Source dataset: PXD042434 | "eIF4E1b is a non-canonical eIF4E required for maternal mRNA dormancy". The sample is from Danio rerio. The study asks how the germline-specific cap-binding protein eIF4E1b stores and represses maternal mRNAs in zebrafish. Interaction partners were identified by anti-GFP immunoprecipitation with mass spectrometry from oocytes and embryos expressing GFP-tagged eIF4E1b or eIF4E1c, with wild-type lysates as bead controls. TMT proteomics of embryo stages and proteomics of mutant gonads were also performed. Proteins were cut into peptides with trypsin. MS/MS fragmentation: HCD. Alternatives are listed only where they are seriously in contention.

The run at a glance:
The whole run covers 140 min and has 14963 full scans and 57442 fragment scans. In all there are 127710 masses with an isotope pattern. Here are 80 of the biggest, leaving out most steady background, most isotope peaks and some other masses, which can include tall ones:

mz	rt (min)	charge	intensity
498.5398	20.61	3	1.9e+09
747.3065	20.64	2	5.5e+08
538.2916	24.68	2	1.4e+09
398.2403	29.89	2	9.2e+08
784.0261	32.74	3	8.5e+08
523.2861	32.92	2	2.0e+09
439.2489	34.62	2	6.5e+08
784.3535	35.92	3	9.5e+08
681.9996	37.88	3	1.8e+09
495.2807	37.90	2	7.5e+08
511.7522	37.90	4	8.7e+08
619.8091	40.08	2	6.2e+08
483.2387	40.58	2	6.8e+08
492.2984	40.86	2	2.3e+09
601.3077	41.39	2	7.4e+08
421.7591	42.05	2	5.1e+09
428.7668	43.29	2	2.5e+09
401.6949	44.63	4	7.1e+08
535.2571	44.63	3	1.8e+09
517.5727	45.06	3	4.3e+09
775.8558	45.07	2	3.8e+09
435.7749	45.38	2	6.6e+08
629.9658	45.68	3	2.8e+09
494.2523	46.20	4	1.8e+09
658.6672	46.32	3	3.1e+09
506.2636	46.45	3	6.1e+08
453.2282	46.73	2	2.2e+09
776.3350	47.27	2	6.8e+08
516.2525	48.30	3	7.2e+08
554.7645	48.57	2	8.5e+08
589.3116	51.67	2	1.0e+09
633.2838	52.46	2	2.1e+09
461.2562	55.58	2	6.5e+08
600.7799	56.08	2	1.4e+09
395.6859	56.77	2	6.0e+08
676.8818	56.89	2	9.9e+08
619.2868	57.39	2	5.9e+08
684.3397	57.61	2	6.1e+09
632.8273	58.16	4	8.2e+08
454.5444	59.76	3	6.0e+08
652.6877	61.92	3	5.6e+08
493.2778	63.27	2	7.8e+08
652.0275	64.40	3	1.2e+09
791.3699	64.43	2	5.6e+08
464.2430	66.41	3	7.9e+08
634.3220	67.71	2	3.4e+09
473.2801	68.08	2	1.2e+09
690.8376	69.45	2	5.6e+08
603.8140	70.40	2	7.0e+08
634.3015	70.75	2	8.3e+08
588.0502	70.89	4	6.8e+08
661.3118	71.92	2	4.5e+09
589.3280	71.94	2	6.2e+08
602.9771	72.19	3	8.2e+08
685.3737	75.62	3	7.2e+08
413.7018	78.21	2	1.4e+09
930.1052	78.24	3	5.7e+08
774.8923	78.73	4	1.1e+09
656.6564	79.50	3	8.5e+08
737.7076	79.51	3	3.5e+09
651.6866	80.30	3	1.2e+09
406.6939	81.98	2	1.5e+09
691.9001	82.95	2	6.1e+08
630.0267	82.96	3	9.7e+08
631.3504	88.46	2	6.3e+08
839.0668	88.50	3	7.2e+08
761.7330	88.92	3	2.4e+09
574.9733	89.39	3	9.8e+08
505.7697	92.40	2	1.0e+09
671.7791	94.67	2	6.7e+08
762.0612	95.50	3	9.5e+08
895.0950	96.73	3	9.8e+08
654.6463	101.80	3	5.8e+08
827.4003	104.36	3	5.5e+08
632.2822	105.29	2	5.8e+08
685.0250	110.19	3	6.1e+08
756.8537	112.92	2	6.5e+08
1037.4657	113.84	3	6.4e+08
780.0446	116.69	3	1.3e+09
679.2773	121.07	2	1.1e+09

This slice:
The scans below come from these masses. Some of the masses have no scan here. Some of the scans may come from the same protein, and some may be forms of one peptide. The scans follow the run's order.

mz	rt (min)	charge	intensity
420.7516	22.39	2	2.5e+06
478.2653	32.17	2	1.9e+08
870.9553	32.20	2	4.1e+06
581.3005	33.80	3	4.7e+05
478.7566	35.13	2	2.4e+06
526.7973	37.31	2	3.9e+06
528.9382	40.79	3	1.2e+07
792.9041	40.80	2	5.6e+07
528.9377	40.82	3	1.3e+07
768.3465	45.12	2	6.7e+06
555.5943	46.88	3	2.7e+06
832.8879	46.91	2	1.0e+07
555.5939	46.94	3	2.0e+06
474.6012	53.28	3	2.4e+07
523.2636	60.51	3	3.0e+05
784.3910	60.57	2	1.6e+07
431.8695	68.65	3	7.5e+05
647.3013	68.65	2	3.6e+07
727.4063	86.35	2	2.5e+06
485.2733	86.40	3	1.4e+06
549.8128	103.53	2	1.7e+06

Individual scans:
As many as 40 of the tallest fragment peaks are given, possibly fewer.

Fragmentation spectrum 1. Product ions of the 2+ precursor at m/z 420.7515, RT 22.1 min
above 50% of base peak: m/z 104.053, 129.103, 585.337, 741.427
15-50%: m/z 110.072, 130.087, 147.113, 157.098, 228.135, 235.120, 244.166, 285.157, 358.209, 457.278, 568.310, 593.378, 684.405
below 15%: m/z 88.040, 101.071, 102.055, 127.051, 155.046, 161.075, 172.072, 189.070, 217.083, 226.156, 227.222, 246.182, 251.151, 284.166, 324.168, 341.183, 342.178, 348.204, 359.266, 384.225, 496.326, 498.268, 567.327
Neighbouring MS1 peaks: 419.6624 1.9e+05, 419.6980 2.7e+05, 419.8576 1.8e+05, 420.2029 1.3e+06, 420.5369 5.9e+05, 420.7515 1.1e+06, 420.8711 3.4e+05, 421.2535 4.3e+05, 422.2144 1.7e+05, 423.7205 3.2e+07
Identified fragments: 101.071 -> immonium Q, 129.103 -> a2, 130.087 -> y1-NH3, 147.113 -> y1, 157.098 -> b2, 226.156 -> y2-H2O, 228.135 -> int(VQ), 244.166 -> y2, 285.157 -> int(GVQ), 341.183 -> y3-NH3, 342.178 -> int(QVN), 358.209 -> y3, 384.225 -> b4, 457.278 -> y4, 568.310 -> y5-NH3, 585.337 -> y5, 684.405 -> y6, 741.427 -> y7
Possible peptides: {"VGVQVNPK": "confident, 99%"}
From: Zygote arrest protein 1 (zar1, Q7T3T8)

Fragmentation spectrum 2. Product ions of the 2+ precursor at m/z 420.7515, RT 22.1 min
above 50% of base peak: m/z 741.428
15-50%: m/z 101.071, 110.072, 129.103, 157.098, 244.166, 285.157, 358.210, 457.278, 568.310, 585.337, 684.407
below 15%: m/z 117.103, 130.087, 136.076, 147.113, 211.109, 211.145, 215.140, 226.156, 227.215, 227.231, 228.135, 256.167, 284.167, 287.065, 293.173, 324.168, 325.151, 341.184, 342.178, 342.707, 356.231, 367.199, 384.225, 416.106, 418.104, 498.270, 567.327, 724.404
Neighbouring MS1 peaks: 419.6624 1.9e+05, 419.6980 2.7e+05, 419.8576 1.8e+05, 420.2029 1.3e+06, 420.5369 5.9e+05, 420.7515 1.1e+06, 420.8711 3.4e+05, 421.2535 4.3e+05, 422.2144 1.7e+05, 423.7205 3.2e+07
Same precursor as scan 1 and at about the same time. The peaks in common include scan 1's b4, y1, y2, y3, y4, y5, y6 and y7.
Identified fragments: 101.071 -> immonium Q, 129.103 -> a2, 130.087 -> y1-NH3, 147.113 -> y1, 157.098 -> b2, 226.156 -> y2-H2O, 228.135 -> int(VQ), 244.166 -> y2, 256.167 -> b3, 285.157 -> int(GVQ), 293.173 -> y5++, 341.184 -> y3-NH3, 342.178 -> int(QVN), 342.707 -> y6++, 356.231 -> a4, 358.210 -> y3, 367.199 -> b4-NH3, 384.225 -> b4, 457.278 -> y4, 568.310 -> y5-NH3, 585.337 -> y5, 684.407 -> y6, 724.404 -> y7-NH3, 741.428 -> y7
Possible peptides: {"VGVQVNPK": "confident, 99%"}
From: Zygote arrest protein 1 (zar1, Q7T3T8)

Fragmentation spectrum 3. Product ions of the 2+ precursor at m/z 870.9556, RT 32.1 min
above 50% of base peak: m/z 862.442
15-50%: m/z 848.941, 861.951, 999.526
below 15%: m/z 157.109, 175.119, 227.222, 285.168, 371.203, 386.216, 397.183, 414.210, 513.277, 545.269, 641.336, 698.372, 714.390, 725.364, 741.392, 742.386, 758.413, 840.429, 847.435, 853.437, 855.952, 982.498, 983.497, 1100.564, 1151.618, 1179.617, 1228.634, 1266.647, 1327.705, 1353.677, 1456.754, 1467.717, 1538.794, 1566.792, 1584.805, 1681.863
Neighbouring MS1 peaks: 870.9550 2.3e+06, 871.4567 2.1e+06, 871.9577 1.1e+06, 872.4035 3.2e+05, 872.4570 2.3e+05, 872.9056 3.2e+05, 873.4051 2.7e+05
Identified fragments: 157.109 -> y1-H2O, 175.119 -> y1, 285.168 -> b2, 371.203 -> y4-NH3, 386.216 -> a3, 397.183 -> b3-NH3, 414.210 -> b3, 513.277 -> b4, 545.269 -> y6-NH3, 641.336 -> b5, 714.390 -> a6, 725.364 -> b6-NH3, 741.392 -> y8-NH3, 742.386 -> b6, 758.413 -> y8, 861.951 -> precursor-H2O++, 862.442 -> precursor-NH3++, 982.498 -> y11-NH3, 983.497 -> b9, 999.526 -> y11, 1100.564 -> y12, 1151.618 -> a11, 1179.617 -> b11, 1228.634 -> y13, 1266.647 -> b12, 1327.705 -> y14, 1353.677 -> b13, 1456.754 -> y15, 1467.717 -> b15, 1538.794 -> a16, 1566.792 -> b16, 1584.805 -> y16
Possible peptides: {"RQEVQTPGSPVSSGGVR": "confident, 99%"}
From: Zygote arrest protein 1 (zar1, Q7T3T8)

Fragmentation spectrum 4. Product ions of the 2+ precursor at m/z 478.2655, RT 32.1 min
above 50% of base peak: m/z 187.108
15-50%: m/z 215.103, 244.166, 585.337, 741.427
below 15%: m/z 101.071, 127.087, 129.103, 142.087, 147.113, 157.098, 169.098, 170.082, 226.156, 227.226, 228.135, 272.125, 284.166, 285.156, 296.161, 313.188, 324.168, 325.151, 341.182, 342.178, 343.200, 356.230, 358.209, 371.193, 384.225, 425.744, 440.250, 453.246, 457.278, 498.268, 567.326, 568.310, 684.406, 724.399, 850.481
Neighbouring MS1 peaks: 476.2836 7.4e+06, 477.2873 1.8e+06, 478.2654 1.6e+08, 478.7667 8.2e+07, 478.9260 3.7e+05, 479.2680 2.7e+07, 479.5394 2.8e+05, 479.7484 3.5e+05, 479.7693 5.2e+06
Compared with scan 1, this peptide measures about 115.03 Da heavier. The peaks in common include scan 1's y1, y2, y3, y4, y5, y6 and y7. Shifted by that mass: that scan's b2 to 272.125 (b3 here).
Identified fragments: 101.071 -> immonium Q, 129.103 -> y1-H2O, 147.113 -> y1, 157.098 -> int(VG), 187.108 -> a2, 215.103 -> b2, 226.156 -> y2-H2O, 228.135 -> int(VQ), 244.166 -> y2, 272.125 -> b3, 285.156 -> int(GVQ), 341.182 -> y3-NH3, 342.178 -> int(QVN), 343.200 -> a4, 358.209 -> y3, 371.193 -> b4, 384.225 -> int(VGVQ), 440.250 -> y4-NH3, 457.278 -> y4, 568.310 -> y5-NH3, 585.337 -> y5, 684.406 -> y6, 724.399 -> y7-NH3, 741.427 -> y7
Possible peptides: {"DVGVQVNPK": "confident, 99%"}
From: Zygote arrest protein 1 (zar1, Q7T3T8)

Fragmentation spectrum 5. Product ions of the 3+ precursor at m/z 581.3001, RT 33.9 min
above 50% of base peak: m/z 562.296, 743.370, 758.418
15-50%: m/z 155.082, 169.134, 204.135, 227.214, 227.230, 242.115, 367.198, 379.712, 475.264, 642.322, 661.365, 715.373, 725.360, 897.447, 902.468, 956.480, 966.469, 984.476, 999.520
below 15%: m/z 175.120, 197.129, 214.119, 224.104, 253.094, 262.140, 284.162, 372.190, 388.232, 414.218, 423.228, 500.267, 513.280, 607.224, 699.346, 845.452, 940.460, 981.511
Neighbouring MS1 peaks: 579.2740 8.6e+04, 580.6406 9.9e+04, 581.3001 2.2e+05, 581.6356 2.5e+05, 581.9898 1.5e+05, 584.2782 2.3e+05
Compared with scan 3, the neutral mass is about 0.98 Da heavier. Recurring here: scan 3's b4, y1, y8 and y11. Shifted by that mass: that scan's b5 to 642.322, b6 to 743.370, b9 to 984.476.
Identified fragments: 155.082 -> int(PG), 169.134 -> int(PV-CO), 175.120 -> y1, 197.129 -> int(PV), 214.119 -> int(GGV), 224.104 -> int(PGS-H2O), 242.115 -> int(PGS), 284.162 -> int(SPV), 372.190 -> b6++, 379.712 -> y8++, 388.232 -> y4, 423.228 -> y9++, 475.264 -> y5, 500.267 -> y11++, 513.280 -> b4, 562.296 -> y6, 642.322 -> b5, 661.365 -> y7, 715.373 -> a6, 725.360 -> b6-H2O, 743.370 -> b6, 758.418 -> y8, 845.452 -> y9, 897.447 -> b8, 902.468 -> y10, 956.480 -> a9, 966.469 -> b9-H2O, 981.511 -> y11-H2O, 984.476 -> b9, 999.520 -> y11
Possible peptides: {"RQEVQ[Deamidated]TPGSPVSSGGVR": "confident, 98%"}
From: Zygote arrest protein 1 (zar1, Q7T3T8)

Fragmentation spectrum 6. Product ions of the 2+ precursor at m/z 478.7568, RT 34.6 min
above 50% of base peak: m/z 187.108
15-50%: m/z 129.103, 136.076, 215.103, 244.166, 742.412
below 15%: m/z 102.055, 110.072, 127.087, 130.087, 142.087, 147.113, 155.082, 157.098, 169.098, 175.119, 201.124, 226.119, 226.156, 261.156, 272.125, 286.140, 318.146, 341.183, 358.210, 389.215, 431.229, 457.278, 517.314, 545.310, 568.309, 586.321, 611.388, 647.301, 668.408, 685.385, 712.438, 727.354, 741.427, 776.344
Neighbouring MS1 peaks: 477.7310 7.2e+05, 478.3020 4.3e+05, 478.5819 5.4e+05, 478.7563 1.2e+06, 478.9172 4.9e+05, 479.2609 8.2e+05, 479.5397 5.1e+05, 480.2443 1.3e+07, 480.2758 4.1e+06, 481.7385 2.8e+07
Against scan 4, the neutral mass is about 0.98 Da heavier. Shared peaks include that scan's b2, b3, y1, y2, y3 and y4. Shifted by that mass: scan 4's y5 to 586.321, y6 to 685.385, y7 to 742.412.
Identified fragments: 129.103 -> y1-H2O, 130.087 -> y1-NH3, 147.113 -> y1, 157.098 -> int(VG), 187.108 -> a2, 215.103 -> b2, 226.156 -> y2-H2O, 244.166 -> y2, 272.125 -> b3, 286.140 -> int(GVQ[Deamidated]), 341.183 -> y3-NH3, 358.210 -> y3, 457.278 -> y4, 586.321 -> y5, 685.385 -> y6, 742.412 -> y7
Possible peptides: {"DVGVQ[Deamidated]VNPK": "confident, 99%"}
From: Zygote arrest protein 1 (zar1, Q7T3T8)

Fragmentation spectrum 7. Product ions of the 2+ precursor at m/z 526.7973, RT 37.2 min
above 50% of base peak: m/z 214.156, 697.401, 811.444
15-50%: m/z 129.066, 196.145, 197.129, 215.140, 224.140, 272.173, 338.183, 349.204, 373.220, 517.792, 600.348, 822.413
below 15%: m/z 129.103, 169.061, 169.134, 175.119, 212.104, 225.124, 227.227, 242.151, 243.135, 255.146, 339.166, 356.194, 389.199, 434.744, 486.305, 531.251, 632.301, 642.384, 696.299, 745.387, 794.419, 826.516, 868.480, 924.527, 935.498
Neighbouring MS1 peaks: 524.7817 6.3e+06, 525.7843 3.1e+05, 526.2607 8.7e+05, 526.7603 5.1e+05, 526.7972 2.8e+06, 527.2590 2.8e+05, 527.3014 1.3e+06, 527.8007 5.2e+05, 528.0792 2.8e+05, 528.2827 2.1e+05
Identified fragments: 175.119 -> y1, 197.129 -> int(LT-H2O), 212.104 -> int(NP), 214.156 -> a2, 215.140 -> int(LT), 224.140 -> b2-H2O, 225.124 -> b2-NH3, 242.151 -> b2, 255.146 -> y2-NH3, 272.173 -> y2, 338.183 -> b3-H2O, 339.166 -> b3-NH3, 349.204 -> y6++, 356.194 -> b3, 373.220 -> y3, 486.305 -> y4, 517.792 -> precursor-H2O++, 600.348 -> y5, 697.401 -> y6, 794.419 -> y7-NH3, 811.444 -> y7, 924.527 -> y8
Possible peptides: {"QINPNLTPR": "confident, 99%"}
From: Zygote arrest protein 1 (zar1, Q7T3T8)

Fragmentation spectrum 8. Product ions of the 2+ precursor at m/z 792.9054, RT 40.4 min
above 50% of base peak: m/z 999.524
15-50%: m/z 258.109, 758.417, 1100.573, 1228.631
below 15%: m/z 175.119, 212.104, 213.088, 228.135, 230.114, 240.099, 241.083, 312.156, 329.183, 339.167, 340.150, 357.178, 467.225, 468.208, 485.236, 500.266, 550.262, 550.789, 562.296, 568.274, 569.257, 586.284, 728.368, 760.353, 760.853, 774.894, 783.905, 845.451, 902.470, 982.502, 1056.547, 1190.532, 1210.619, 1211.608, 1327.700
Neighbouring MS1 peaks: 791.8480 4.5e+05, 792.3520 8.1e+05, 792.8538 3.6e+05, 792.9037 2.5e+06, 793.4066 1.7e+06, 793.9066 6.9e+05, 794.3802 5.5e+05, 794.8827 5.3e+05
Against scan 3, the neutral mass is about 156.10 Da lighter. The peaks in common include scan 3's y1, y8, y11, y12, y13 and y14. Moved by the same mass: scan 3's b3 to 258.109 (b2 here), b4 to 357.178 (b3 here), b5 to 485.236 (b4 here), b6 to 586.284 (b5 here).
Identified fragments: 175.119 -> y1, 228.135 -> int(VQ), 230.114 -> a2, 240.099 -> b2-H2O, 241.083 -> b2-NH3, 258.109 -> b2, 329.183 -> a3, 339.167 -> b3-H2O, 340.150 -> b3-NH3, 357.178 -> b3, 467.225 -> b4-H2O, 468.208 -> b4-NH3, 485.236 -> b4, 500.266 -> y11++, 550.789 -> y12++, 562.296 -> y6, 568.274 -> b5-H2O, 569.257 -> b5-NH3, 586.284 -> b5, 758.417 -> y8, 783.905 -> precursor-H2O++, 845.451 -> y9, 902.470 -> y10, 982.502 -> y11-NH3, 999.524 -> y11, 1100.573 -> y12, 1210.619 -> y13-H2O, 1211.608 -> y13-NH3, 1228.631 -> y13, 1327.700 -> y14
Possible peptides: {"QEVQTPGSPVSSGGVR": "confident, 99%"}
From: Zygote arrest protein 1 (zar1, Q7T3T8)

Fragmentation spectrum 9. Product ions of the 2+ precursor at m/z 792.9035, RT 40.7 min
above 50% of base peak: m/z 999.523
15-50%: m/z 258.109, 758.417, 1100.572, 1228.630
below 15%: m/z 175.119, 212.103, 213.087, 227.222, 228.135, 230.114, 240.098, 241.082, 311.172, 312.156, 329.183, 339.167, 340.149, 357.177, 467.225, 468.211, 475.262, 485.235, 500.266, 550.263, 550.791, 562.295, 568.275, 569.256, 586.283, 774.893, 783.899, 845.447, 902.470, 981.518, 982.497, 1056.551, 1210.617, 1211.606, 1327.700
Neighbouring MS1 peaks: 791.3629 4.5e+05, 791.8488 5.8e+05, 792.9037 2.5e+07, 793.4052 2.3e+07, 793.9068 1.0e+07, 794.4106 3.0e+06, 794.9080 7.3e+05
Same precursor as scan 8 and at about the same time. Recurring here: that scan's y9, y10, y11, y11++, y12, y12++, y13 and y14.
Identified fragments: 175.119 -> y1, 228.135 -> int(VQ), 230.114 -> a2, 240.098 -> b2-H2O, 241.082 -> b2-NH3, 258.109 -> b2, 329.183 -> a3, 339.167 -> b3-H2O, 340.149 -> b3-NH3, 357.177 -> b3, 467.225 -> b4-H2O, 468.211 -> b4-NH3, 475.262 -> y5, 485.235 -> b4, 500.266 -> y11++, 550.791 -> y12++, 562.295 -> y6, 568.275 -> b5-H2O, 569.256 -> b5-NH3, 586.283 -> b5, 758.417 -> y8, 783.899 -> precursor-H2O++, 845.447 -> y9, 902.470 -> y10, 981.518 -> y11-H2O, 982.497 -> y11-NH3, 999.523 -> y11, 1100.572 -> y12, 1210.617 -> y13-H2O, 1211.606 -> y13-NH3, 1228.630 -> y13, 1327.700 -> y14
Possible peptides: {"QEVQTPGSPVSSGGVR": "confident, 99%"}
From: Zygote arrest protein 1 (zar1, Q7T3T8)

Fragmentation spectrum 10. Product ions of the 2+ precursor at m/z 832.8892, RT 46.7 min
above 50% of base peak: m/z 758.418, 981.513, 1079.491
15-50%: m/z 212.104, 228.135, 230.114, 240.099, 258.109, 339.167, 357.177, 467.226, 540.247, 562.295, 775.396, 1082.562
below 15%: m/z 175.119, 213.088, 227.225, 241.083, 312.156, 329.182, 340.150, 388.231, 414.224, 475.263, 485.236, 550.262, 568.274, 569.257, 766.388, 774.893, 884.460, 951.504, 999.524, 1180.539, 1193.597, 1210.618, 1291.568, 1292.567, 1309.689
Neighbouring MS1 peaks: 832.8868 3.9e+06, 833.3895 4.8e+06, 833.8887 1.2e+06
Compared with scan 8, the neutral mass is about 79.97 Da heavier. The peaks in common include scan 8's b2, b3, b4, y1, y6 and y8. Moved by the same mass, divided by the ion's charge: scan 8's y11 to 1079.491, y11++ to 540.247, y12 to 1180.539.
Identified fragments: 175.119 -> y1, 228.135 -> int(VQ), 230.114 -> a2, 240.099 -> b2-H2O, 241.083 -> b2-NH3, 258.109 -> b2, 329.182 -> a3, 339.167 -> b3-H2O, 340.150 -> b3-NH3, 357.177 -> b3, 388.231 -> y4, 414.224 -> y9-H3PO4++, 467.226 -> b4-H2O, 475.263 -> y5, 485.236 -> b4, 540.247 -> y11++, 562.295 -> y6, 568.274 -> b5-H2O, 569.257 -> b5-NH3, 758.418 -> y8, 884.460 -> y10-H3PO4, 981.513 -> y11-H3PO4, 1079.491 -> y11, 1082.562 -> y12-H3PO4, 1180.539 -> y12, 1210.618 -> y13-H3PO4, 1291.568 -> y13-NH3, 1292.567 -> y13-NH3 M+1, 1309.689 -> y14-H3PO4
Possible peptides: {"QEVQTPGS[Phospho]PVSSGGVR": "confident, 99%"}
From: Zygote arrest protein 1 (zar1, Q7T3T8)

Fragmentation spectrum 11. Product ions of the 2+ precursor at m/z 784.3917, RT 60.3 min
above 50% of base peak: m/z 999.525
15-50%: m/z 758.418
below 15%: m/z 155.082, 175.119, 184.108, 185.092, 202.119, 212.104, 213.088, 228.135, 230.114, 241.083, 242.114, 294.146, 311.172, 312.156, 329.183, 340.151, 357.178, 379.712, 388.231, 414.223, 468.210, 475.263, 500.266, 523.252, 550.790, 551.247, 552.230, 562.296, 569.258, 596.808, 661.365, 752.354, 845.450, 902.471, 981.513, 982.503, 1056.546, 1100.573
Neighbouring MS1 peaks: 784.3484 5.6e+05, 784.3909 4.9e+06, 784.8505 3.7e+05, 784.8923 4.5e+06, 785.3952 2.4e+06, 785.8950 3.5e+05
Relative to scan 9, the neutral mass is about 17.02 Da lighter. The peaks in common include scan 9's y6, y8, y9, y10, y11, y11++, y12 and y12++. Moved by the same mass: that scan's b2 to 241.083, b3 to 340.151, b4 to 468.210, b5 to 569.258.
Identified fragments: 155.082 -> int(PG), 175.119 -> y1, 185.092 -> int(SP), 202.119 -> int(QT-CO), 212.104 -> int(QT-H2O), 213.088 -> a2, 228.135 -> int(VQ), 230.114 -> int(QT), 241.083 -> b2, 242.114 -> int(PGS), 311.172 -> int(VQT-H2O), 312.156 -> a3, 329.183 -> int(VQT), 340.151 -> b3, 357.178 -> int(EVQ), 379.712 -> y8++, 388.231 -> y4, 414.223 -> y9-H2O++, 468.210 -> b4, 475.263 -> y5, 500.266 -> y11++, 550.790 -> y12++, 551.247 -> b5-H2O, 552.230 -> b5-NH3, 562.296 -> y6, 569.258 -> b5, 661.365 -> y7, 758.418 -> y8, 845.450 -> y9, 902.471 -> y10, 981.513 -> y11-H2O, 982.503 -> y11-NH3, 999.525 -> y11, 1100.573 -> y12
Possible peptides: {"[Gln->pyro-Glu]-QEVQTPGSPVSSGGVR": "confident, 99%"}
From: Zygote arrest protein 1 (zar1, Q7T3T8)

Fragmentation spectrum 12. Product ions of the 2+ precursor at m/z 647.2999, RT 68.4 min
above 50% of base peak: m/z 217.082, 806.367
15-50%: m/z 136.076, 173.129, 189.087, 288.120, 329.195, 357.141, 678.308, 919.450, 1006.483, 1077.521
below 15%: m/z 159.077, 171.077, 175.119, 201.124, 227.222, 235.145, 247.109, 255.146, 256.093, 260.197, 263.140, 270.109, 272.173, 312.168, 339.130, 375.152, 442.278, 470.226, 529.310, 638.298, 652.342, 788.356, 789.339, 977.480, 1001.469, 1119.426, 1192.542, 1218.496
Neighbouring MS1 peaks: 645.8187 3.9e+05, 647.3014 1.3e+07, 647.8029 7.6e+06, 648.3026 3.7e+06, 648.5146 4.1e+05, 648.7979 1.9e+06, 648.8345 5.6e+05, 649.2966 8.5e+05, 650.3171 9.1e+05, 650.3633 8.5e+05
Identified fragments: 159.077 -> int(AS), 173.129 -> int(SI-CO), 175.119 -> y1, 189.087 -> a2, 201.124 -> int(SI), 217.082 -> b2, 255.146 -> y2-NH3, 270.109 -> b3-H2O, 272.173 -> y2, 288.120 -> b3, 312.168 -> y3-NH3, 329.195 -> y3, 357.141 -> b4-H2O, 375.152 -> b4, 442.278 -> y4, 470.226 -> b5-H2O, 529.310 -> y5, 638.298 -> precursor-H2O++, 678.308 -> y6, 788.356 -> y7-H2O, 789.339 -> y7-NH3, 806.367 -> y7, 919.450 -> y8, 1006.483 -> y9, 1077.521 -> y10, 1192.542 -> y11
Possible peptides: {"TDASIQC[+45.9877]SLGPR": "fairly confident, 90%"}
From: Zygote arrest protein 1 (zar1, Q7T3T8)

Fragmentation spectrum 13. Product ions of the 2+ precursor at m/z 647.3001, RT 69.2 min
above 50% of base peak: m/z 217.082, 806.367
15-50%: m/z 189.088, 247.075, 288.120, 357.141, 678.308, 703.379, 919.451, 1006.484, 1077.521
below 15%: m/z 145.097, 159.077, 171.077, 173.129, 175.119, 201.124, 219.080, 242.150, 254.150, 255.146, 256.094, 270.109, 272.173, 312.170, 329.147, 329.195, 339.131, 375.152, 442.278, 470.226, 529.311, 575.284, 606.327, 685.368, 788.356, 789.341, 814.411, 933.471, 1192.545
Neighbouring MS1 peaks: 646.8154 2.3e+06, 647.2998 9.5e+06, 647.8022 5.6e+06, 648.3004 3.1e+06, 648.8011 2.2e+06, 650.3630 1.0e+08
Same precursor as scan 12. Shared peaks include that scan's y4, y5, y6, y7, y8, y9, y10 and y11.
Identified fragments: 159.077 -> int(AS), 173.129 -> int(SI-CO), 175.119 -> y1, 189.088 -> a2, 201.124 -> int(SI), 217.082 -> b2, 242.150 -> int(IQ), 255.146 -> y2-NH3, 270.109 -> b3-H2O, 272.173 -> y2, 288.120 -> b3, 312.170 -> y3-NH3, 329.195 -> y3, 357.141 -> b4-H2O, 375.152 -> b4, 442.278 -> y4, 470.226 -> b5-H2O, 529.311 -> y5, 678.308 -> y6, 788.356 -> y7-H2O, 789.341 -> y7-NH3, 806.367 -> y7, 919.451 -> y8, 1006.484 -> y9, 1077.521 -> y10, 1192.545 -> y11
Possible peptides: {"TDASIQC[+45.9877]SLGPR": "fairly confident, 90%"}
From: Zygote arrest protein 1 (zar1, Q7T3T8)

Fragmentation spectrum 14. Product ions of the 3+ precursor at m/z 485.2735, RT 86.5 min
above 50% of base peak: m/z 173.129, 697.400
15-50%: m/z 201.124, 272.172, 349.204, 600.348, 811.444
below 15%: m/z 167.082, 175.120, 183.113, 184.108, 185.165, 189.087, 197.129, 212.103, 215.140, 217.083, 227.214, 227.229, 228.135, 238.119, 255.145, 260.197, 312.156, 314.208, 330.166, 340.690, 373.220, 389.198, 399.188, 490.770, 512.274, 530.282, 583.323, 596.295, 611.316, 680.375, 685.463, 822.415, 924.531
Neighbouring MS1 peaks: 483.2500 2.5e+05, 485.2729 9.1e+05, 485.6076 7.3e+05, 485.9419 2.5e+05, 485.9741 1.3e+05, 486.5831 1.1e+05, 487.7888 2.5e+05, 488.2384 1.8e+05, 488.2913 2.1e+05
Relative to scan 7, the neutral mass is about 401.22 Da heavier. Shared peaks include that scan's y1, y2, y3, y5, y6, y6++, y7 and y8.
Identified fragments: 173.129 -> a2, 175.120 -> y1, 183.113 -> b2-H2O, 184.108 -> int(NP-CO), 189.087 -> int(SQ[Deamidated]-CO), 197.129 -> int(LT-H2O), 201.124 -> b2, 212.103 -> int(NP), 215.140 -> int(LT), 217.083 -> int(SQ[Deamidated]), 228.135 -> int(IN), 255.145 -> y2-NH3, 272.172 -> y2, 312.156 -> int(LSQ[Deamidated]-H2O), 314.208 -> b3, 330.166 -> int(LSQ[Deamidated]), 340.690 -> y6-NH3++, 349.204 -> y6++, 373.220 -> y3, 512.274 -> b5-H2O, 530.282 -> b5, 583.323 -> y5-NH3, 600.348 -> y5, 680.375 -> y6-NH3, 697.400 -> y6, 811.444 -> y7, 924.531 -> y8
Possible peptides: {"SILSQ[Deamidated]INPNLTPR": "confident, 98%"}
From: Zygote arrest protein 1 (zar1, Q7T3T8)

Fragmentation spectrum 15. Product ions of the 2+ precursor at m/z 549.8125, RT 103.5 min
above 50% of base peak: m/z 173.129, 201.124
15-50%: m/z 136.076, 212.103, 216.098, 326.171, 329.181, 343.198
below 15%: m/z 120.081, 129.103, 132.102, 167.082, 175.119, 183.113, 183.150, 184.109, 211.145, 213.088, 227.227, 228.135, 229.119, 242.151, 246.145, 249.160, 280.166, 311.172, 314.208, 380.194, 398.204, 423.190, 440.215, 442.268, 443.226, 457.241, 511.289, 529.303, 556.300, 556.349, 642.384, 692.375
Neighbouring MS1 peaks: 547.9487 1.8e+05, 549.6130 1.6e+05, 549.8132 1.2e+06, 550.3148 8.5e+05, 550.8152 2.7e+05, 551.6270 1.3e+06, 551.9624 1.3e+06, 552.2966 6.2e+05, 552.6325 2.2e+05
Identified fragments: 132.102 -> y1, 173.129 -> a2, 183.113 -> b2-H2O, 184.109 -> int(NP-CO), 201.124 -> b2, 212.103 -> int(NP), 216.098 -> int(SQ), 228.135 -> y2-H2O, 229.119 -> y2-NH3, 242.151 -> int(QI), 246.145 -> y2, 311.172 -> int(LSQ-H2O), 314.208 -> b3, 326.171 -> y3-NH3, 329.181 -> int(LSQ), 343.198 -> y3, 440.215 -> y4-NH3, 442.268 -> int(ILSQ), 443.226 -> int(SQIN), 457.241 -> y4, 511.289 -> b5-H2O, 529.303 -> b5, 642.384 -> b6
Possible peptides: {"SILSQINPNL": "confident, 99%"}
From: Zygote arrest protein 1 (zar1, Q7T3T8)

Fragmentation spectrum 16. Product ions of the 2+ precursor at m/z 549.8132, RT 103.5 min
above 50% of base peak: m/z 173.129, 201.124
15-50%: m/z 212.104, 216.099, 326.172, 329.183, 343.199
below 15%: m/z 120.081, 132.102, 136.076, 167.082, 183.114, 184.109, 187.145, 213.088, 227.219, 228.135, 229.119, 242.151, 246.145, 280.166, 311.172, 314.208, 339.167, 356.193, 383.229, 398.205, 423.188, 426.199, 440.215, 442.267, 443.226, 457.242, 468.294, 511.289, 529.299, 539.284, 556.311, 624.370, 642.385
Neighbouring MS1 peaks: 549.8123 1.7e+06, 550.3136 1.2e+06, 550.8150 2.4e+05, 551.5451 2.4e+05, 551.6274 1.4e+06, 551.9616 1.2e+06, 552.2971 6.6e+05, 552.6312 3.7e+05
The same precursor as scan 15 and at about the same time. Shared peaks include that scan's b2, b3, b5, b6, y1, y2, y3 and y4.
Identified fragments: 132.102 -> y1, 173.129 -> a2, 183.114 -> b2-H2O, 184.109 -> int(NP-CO), 201.124 -> b2, 212.104 -> int(NP), 216.099 -> int(SQ), 228.135 -> y2-H2O, 229.119 -> y2-NH3, 242.151 -> int(QI), 246.145 -> y2, 311.172 -> int(LSQ-H2O), 314.208 -> b3, 326.172 -> y3-NH3, 329.183 -> int(LSQ), 343.199 -> y3, 356.193 -> int(QIN), 383.229 -> b4-H2O, 440.215 -> y4-NH3, 442.267 -> int(ILSQ), 443.226 -> int(SQIN), 457.242 -> y4, 511.289 -> b5-H2O, 529.299 -> b5, 624.370 -> b6-H2O, 642.385 -> b6
Possible peptides: {"SILSQINPNL": "confident, 99%"}
From: Zygote arrest protein 1 (zar1, Q7T3T8)

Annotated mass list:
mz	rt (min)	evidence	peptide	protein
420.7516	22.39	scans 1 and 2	VGVQVNPK	zar1
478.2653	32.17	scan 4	DVGVQVNPK	zar1
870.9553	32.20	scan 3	RQEVQTPGSPVSSGGVR	zar1
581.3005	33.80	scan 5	RQEVQ[Deamidated]TPGSPVSSGGVR	zar1
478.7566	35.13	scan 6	DVGVQ[Deamidated]VNPK	zar1
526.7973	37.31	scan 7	QINPNLTPR	zar1
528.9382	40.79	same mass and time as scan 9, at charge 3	QEVQTPGSPVSSGGVR	zar1
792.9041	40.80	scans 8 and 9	QEVQTPGSPVSSGGVR	zar1
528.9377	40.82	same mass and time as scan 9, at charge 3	QEVQTPGSPVSSGGVR	zar1
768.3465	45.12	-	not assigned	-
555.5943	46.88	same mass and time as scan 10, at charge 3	QEVQTPGS[Phospho]PVSSGGVR	zar1
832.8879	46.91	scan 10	QEVQTPGS[Phospho]PVSSGGVR	zar1
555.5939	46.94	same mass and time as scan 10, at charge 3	QEVQTPGS[Phospho]PVSSGGVR	zar1
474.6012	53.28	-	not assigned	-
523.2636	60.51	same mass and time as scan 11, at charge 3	[Gln->pyro-Glu]-QEVQTPGSPVSSGGVR	zar1
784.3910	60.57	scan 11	[Gln->pyro-Glu]-QEVQTPGSPVSSGGVR	zar1
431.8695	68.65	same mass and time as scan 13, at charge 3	TDASIQC[+45.9877]SLGPR	zar1
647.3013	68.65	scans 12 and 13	TDASIQC[+45.9877]SLGPR	zar1
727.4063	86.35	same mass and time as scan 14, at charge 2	SILSQ[Deamidated]INPNLTPR	zar1
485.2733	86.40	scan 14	SILSQ[Deamidated]INPNLTPR	zar1
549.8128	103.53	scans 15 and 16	SILSQINPNL	zar1

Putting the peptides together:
- Scans 1, 2, 3, 4, 5, 6, 7, 8, 9, 10, 11, 12, 13, 14, 15 and 16: 8 peptides of Zygote arrest protein 1 (zar1, Q7T3T8). These scans cover residues 56-68, 76-96 and 110-126 of its 329 residues.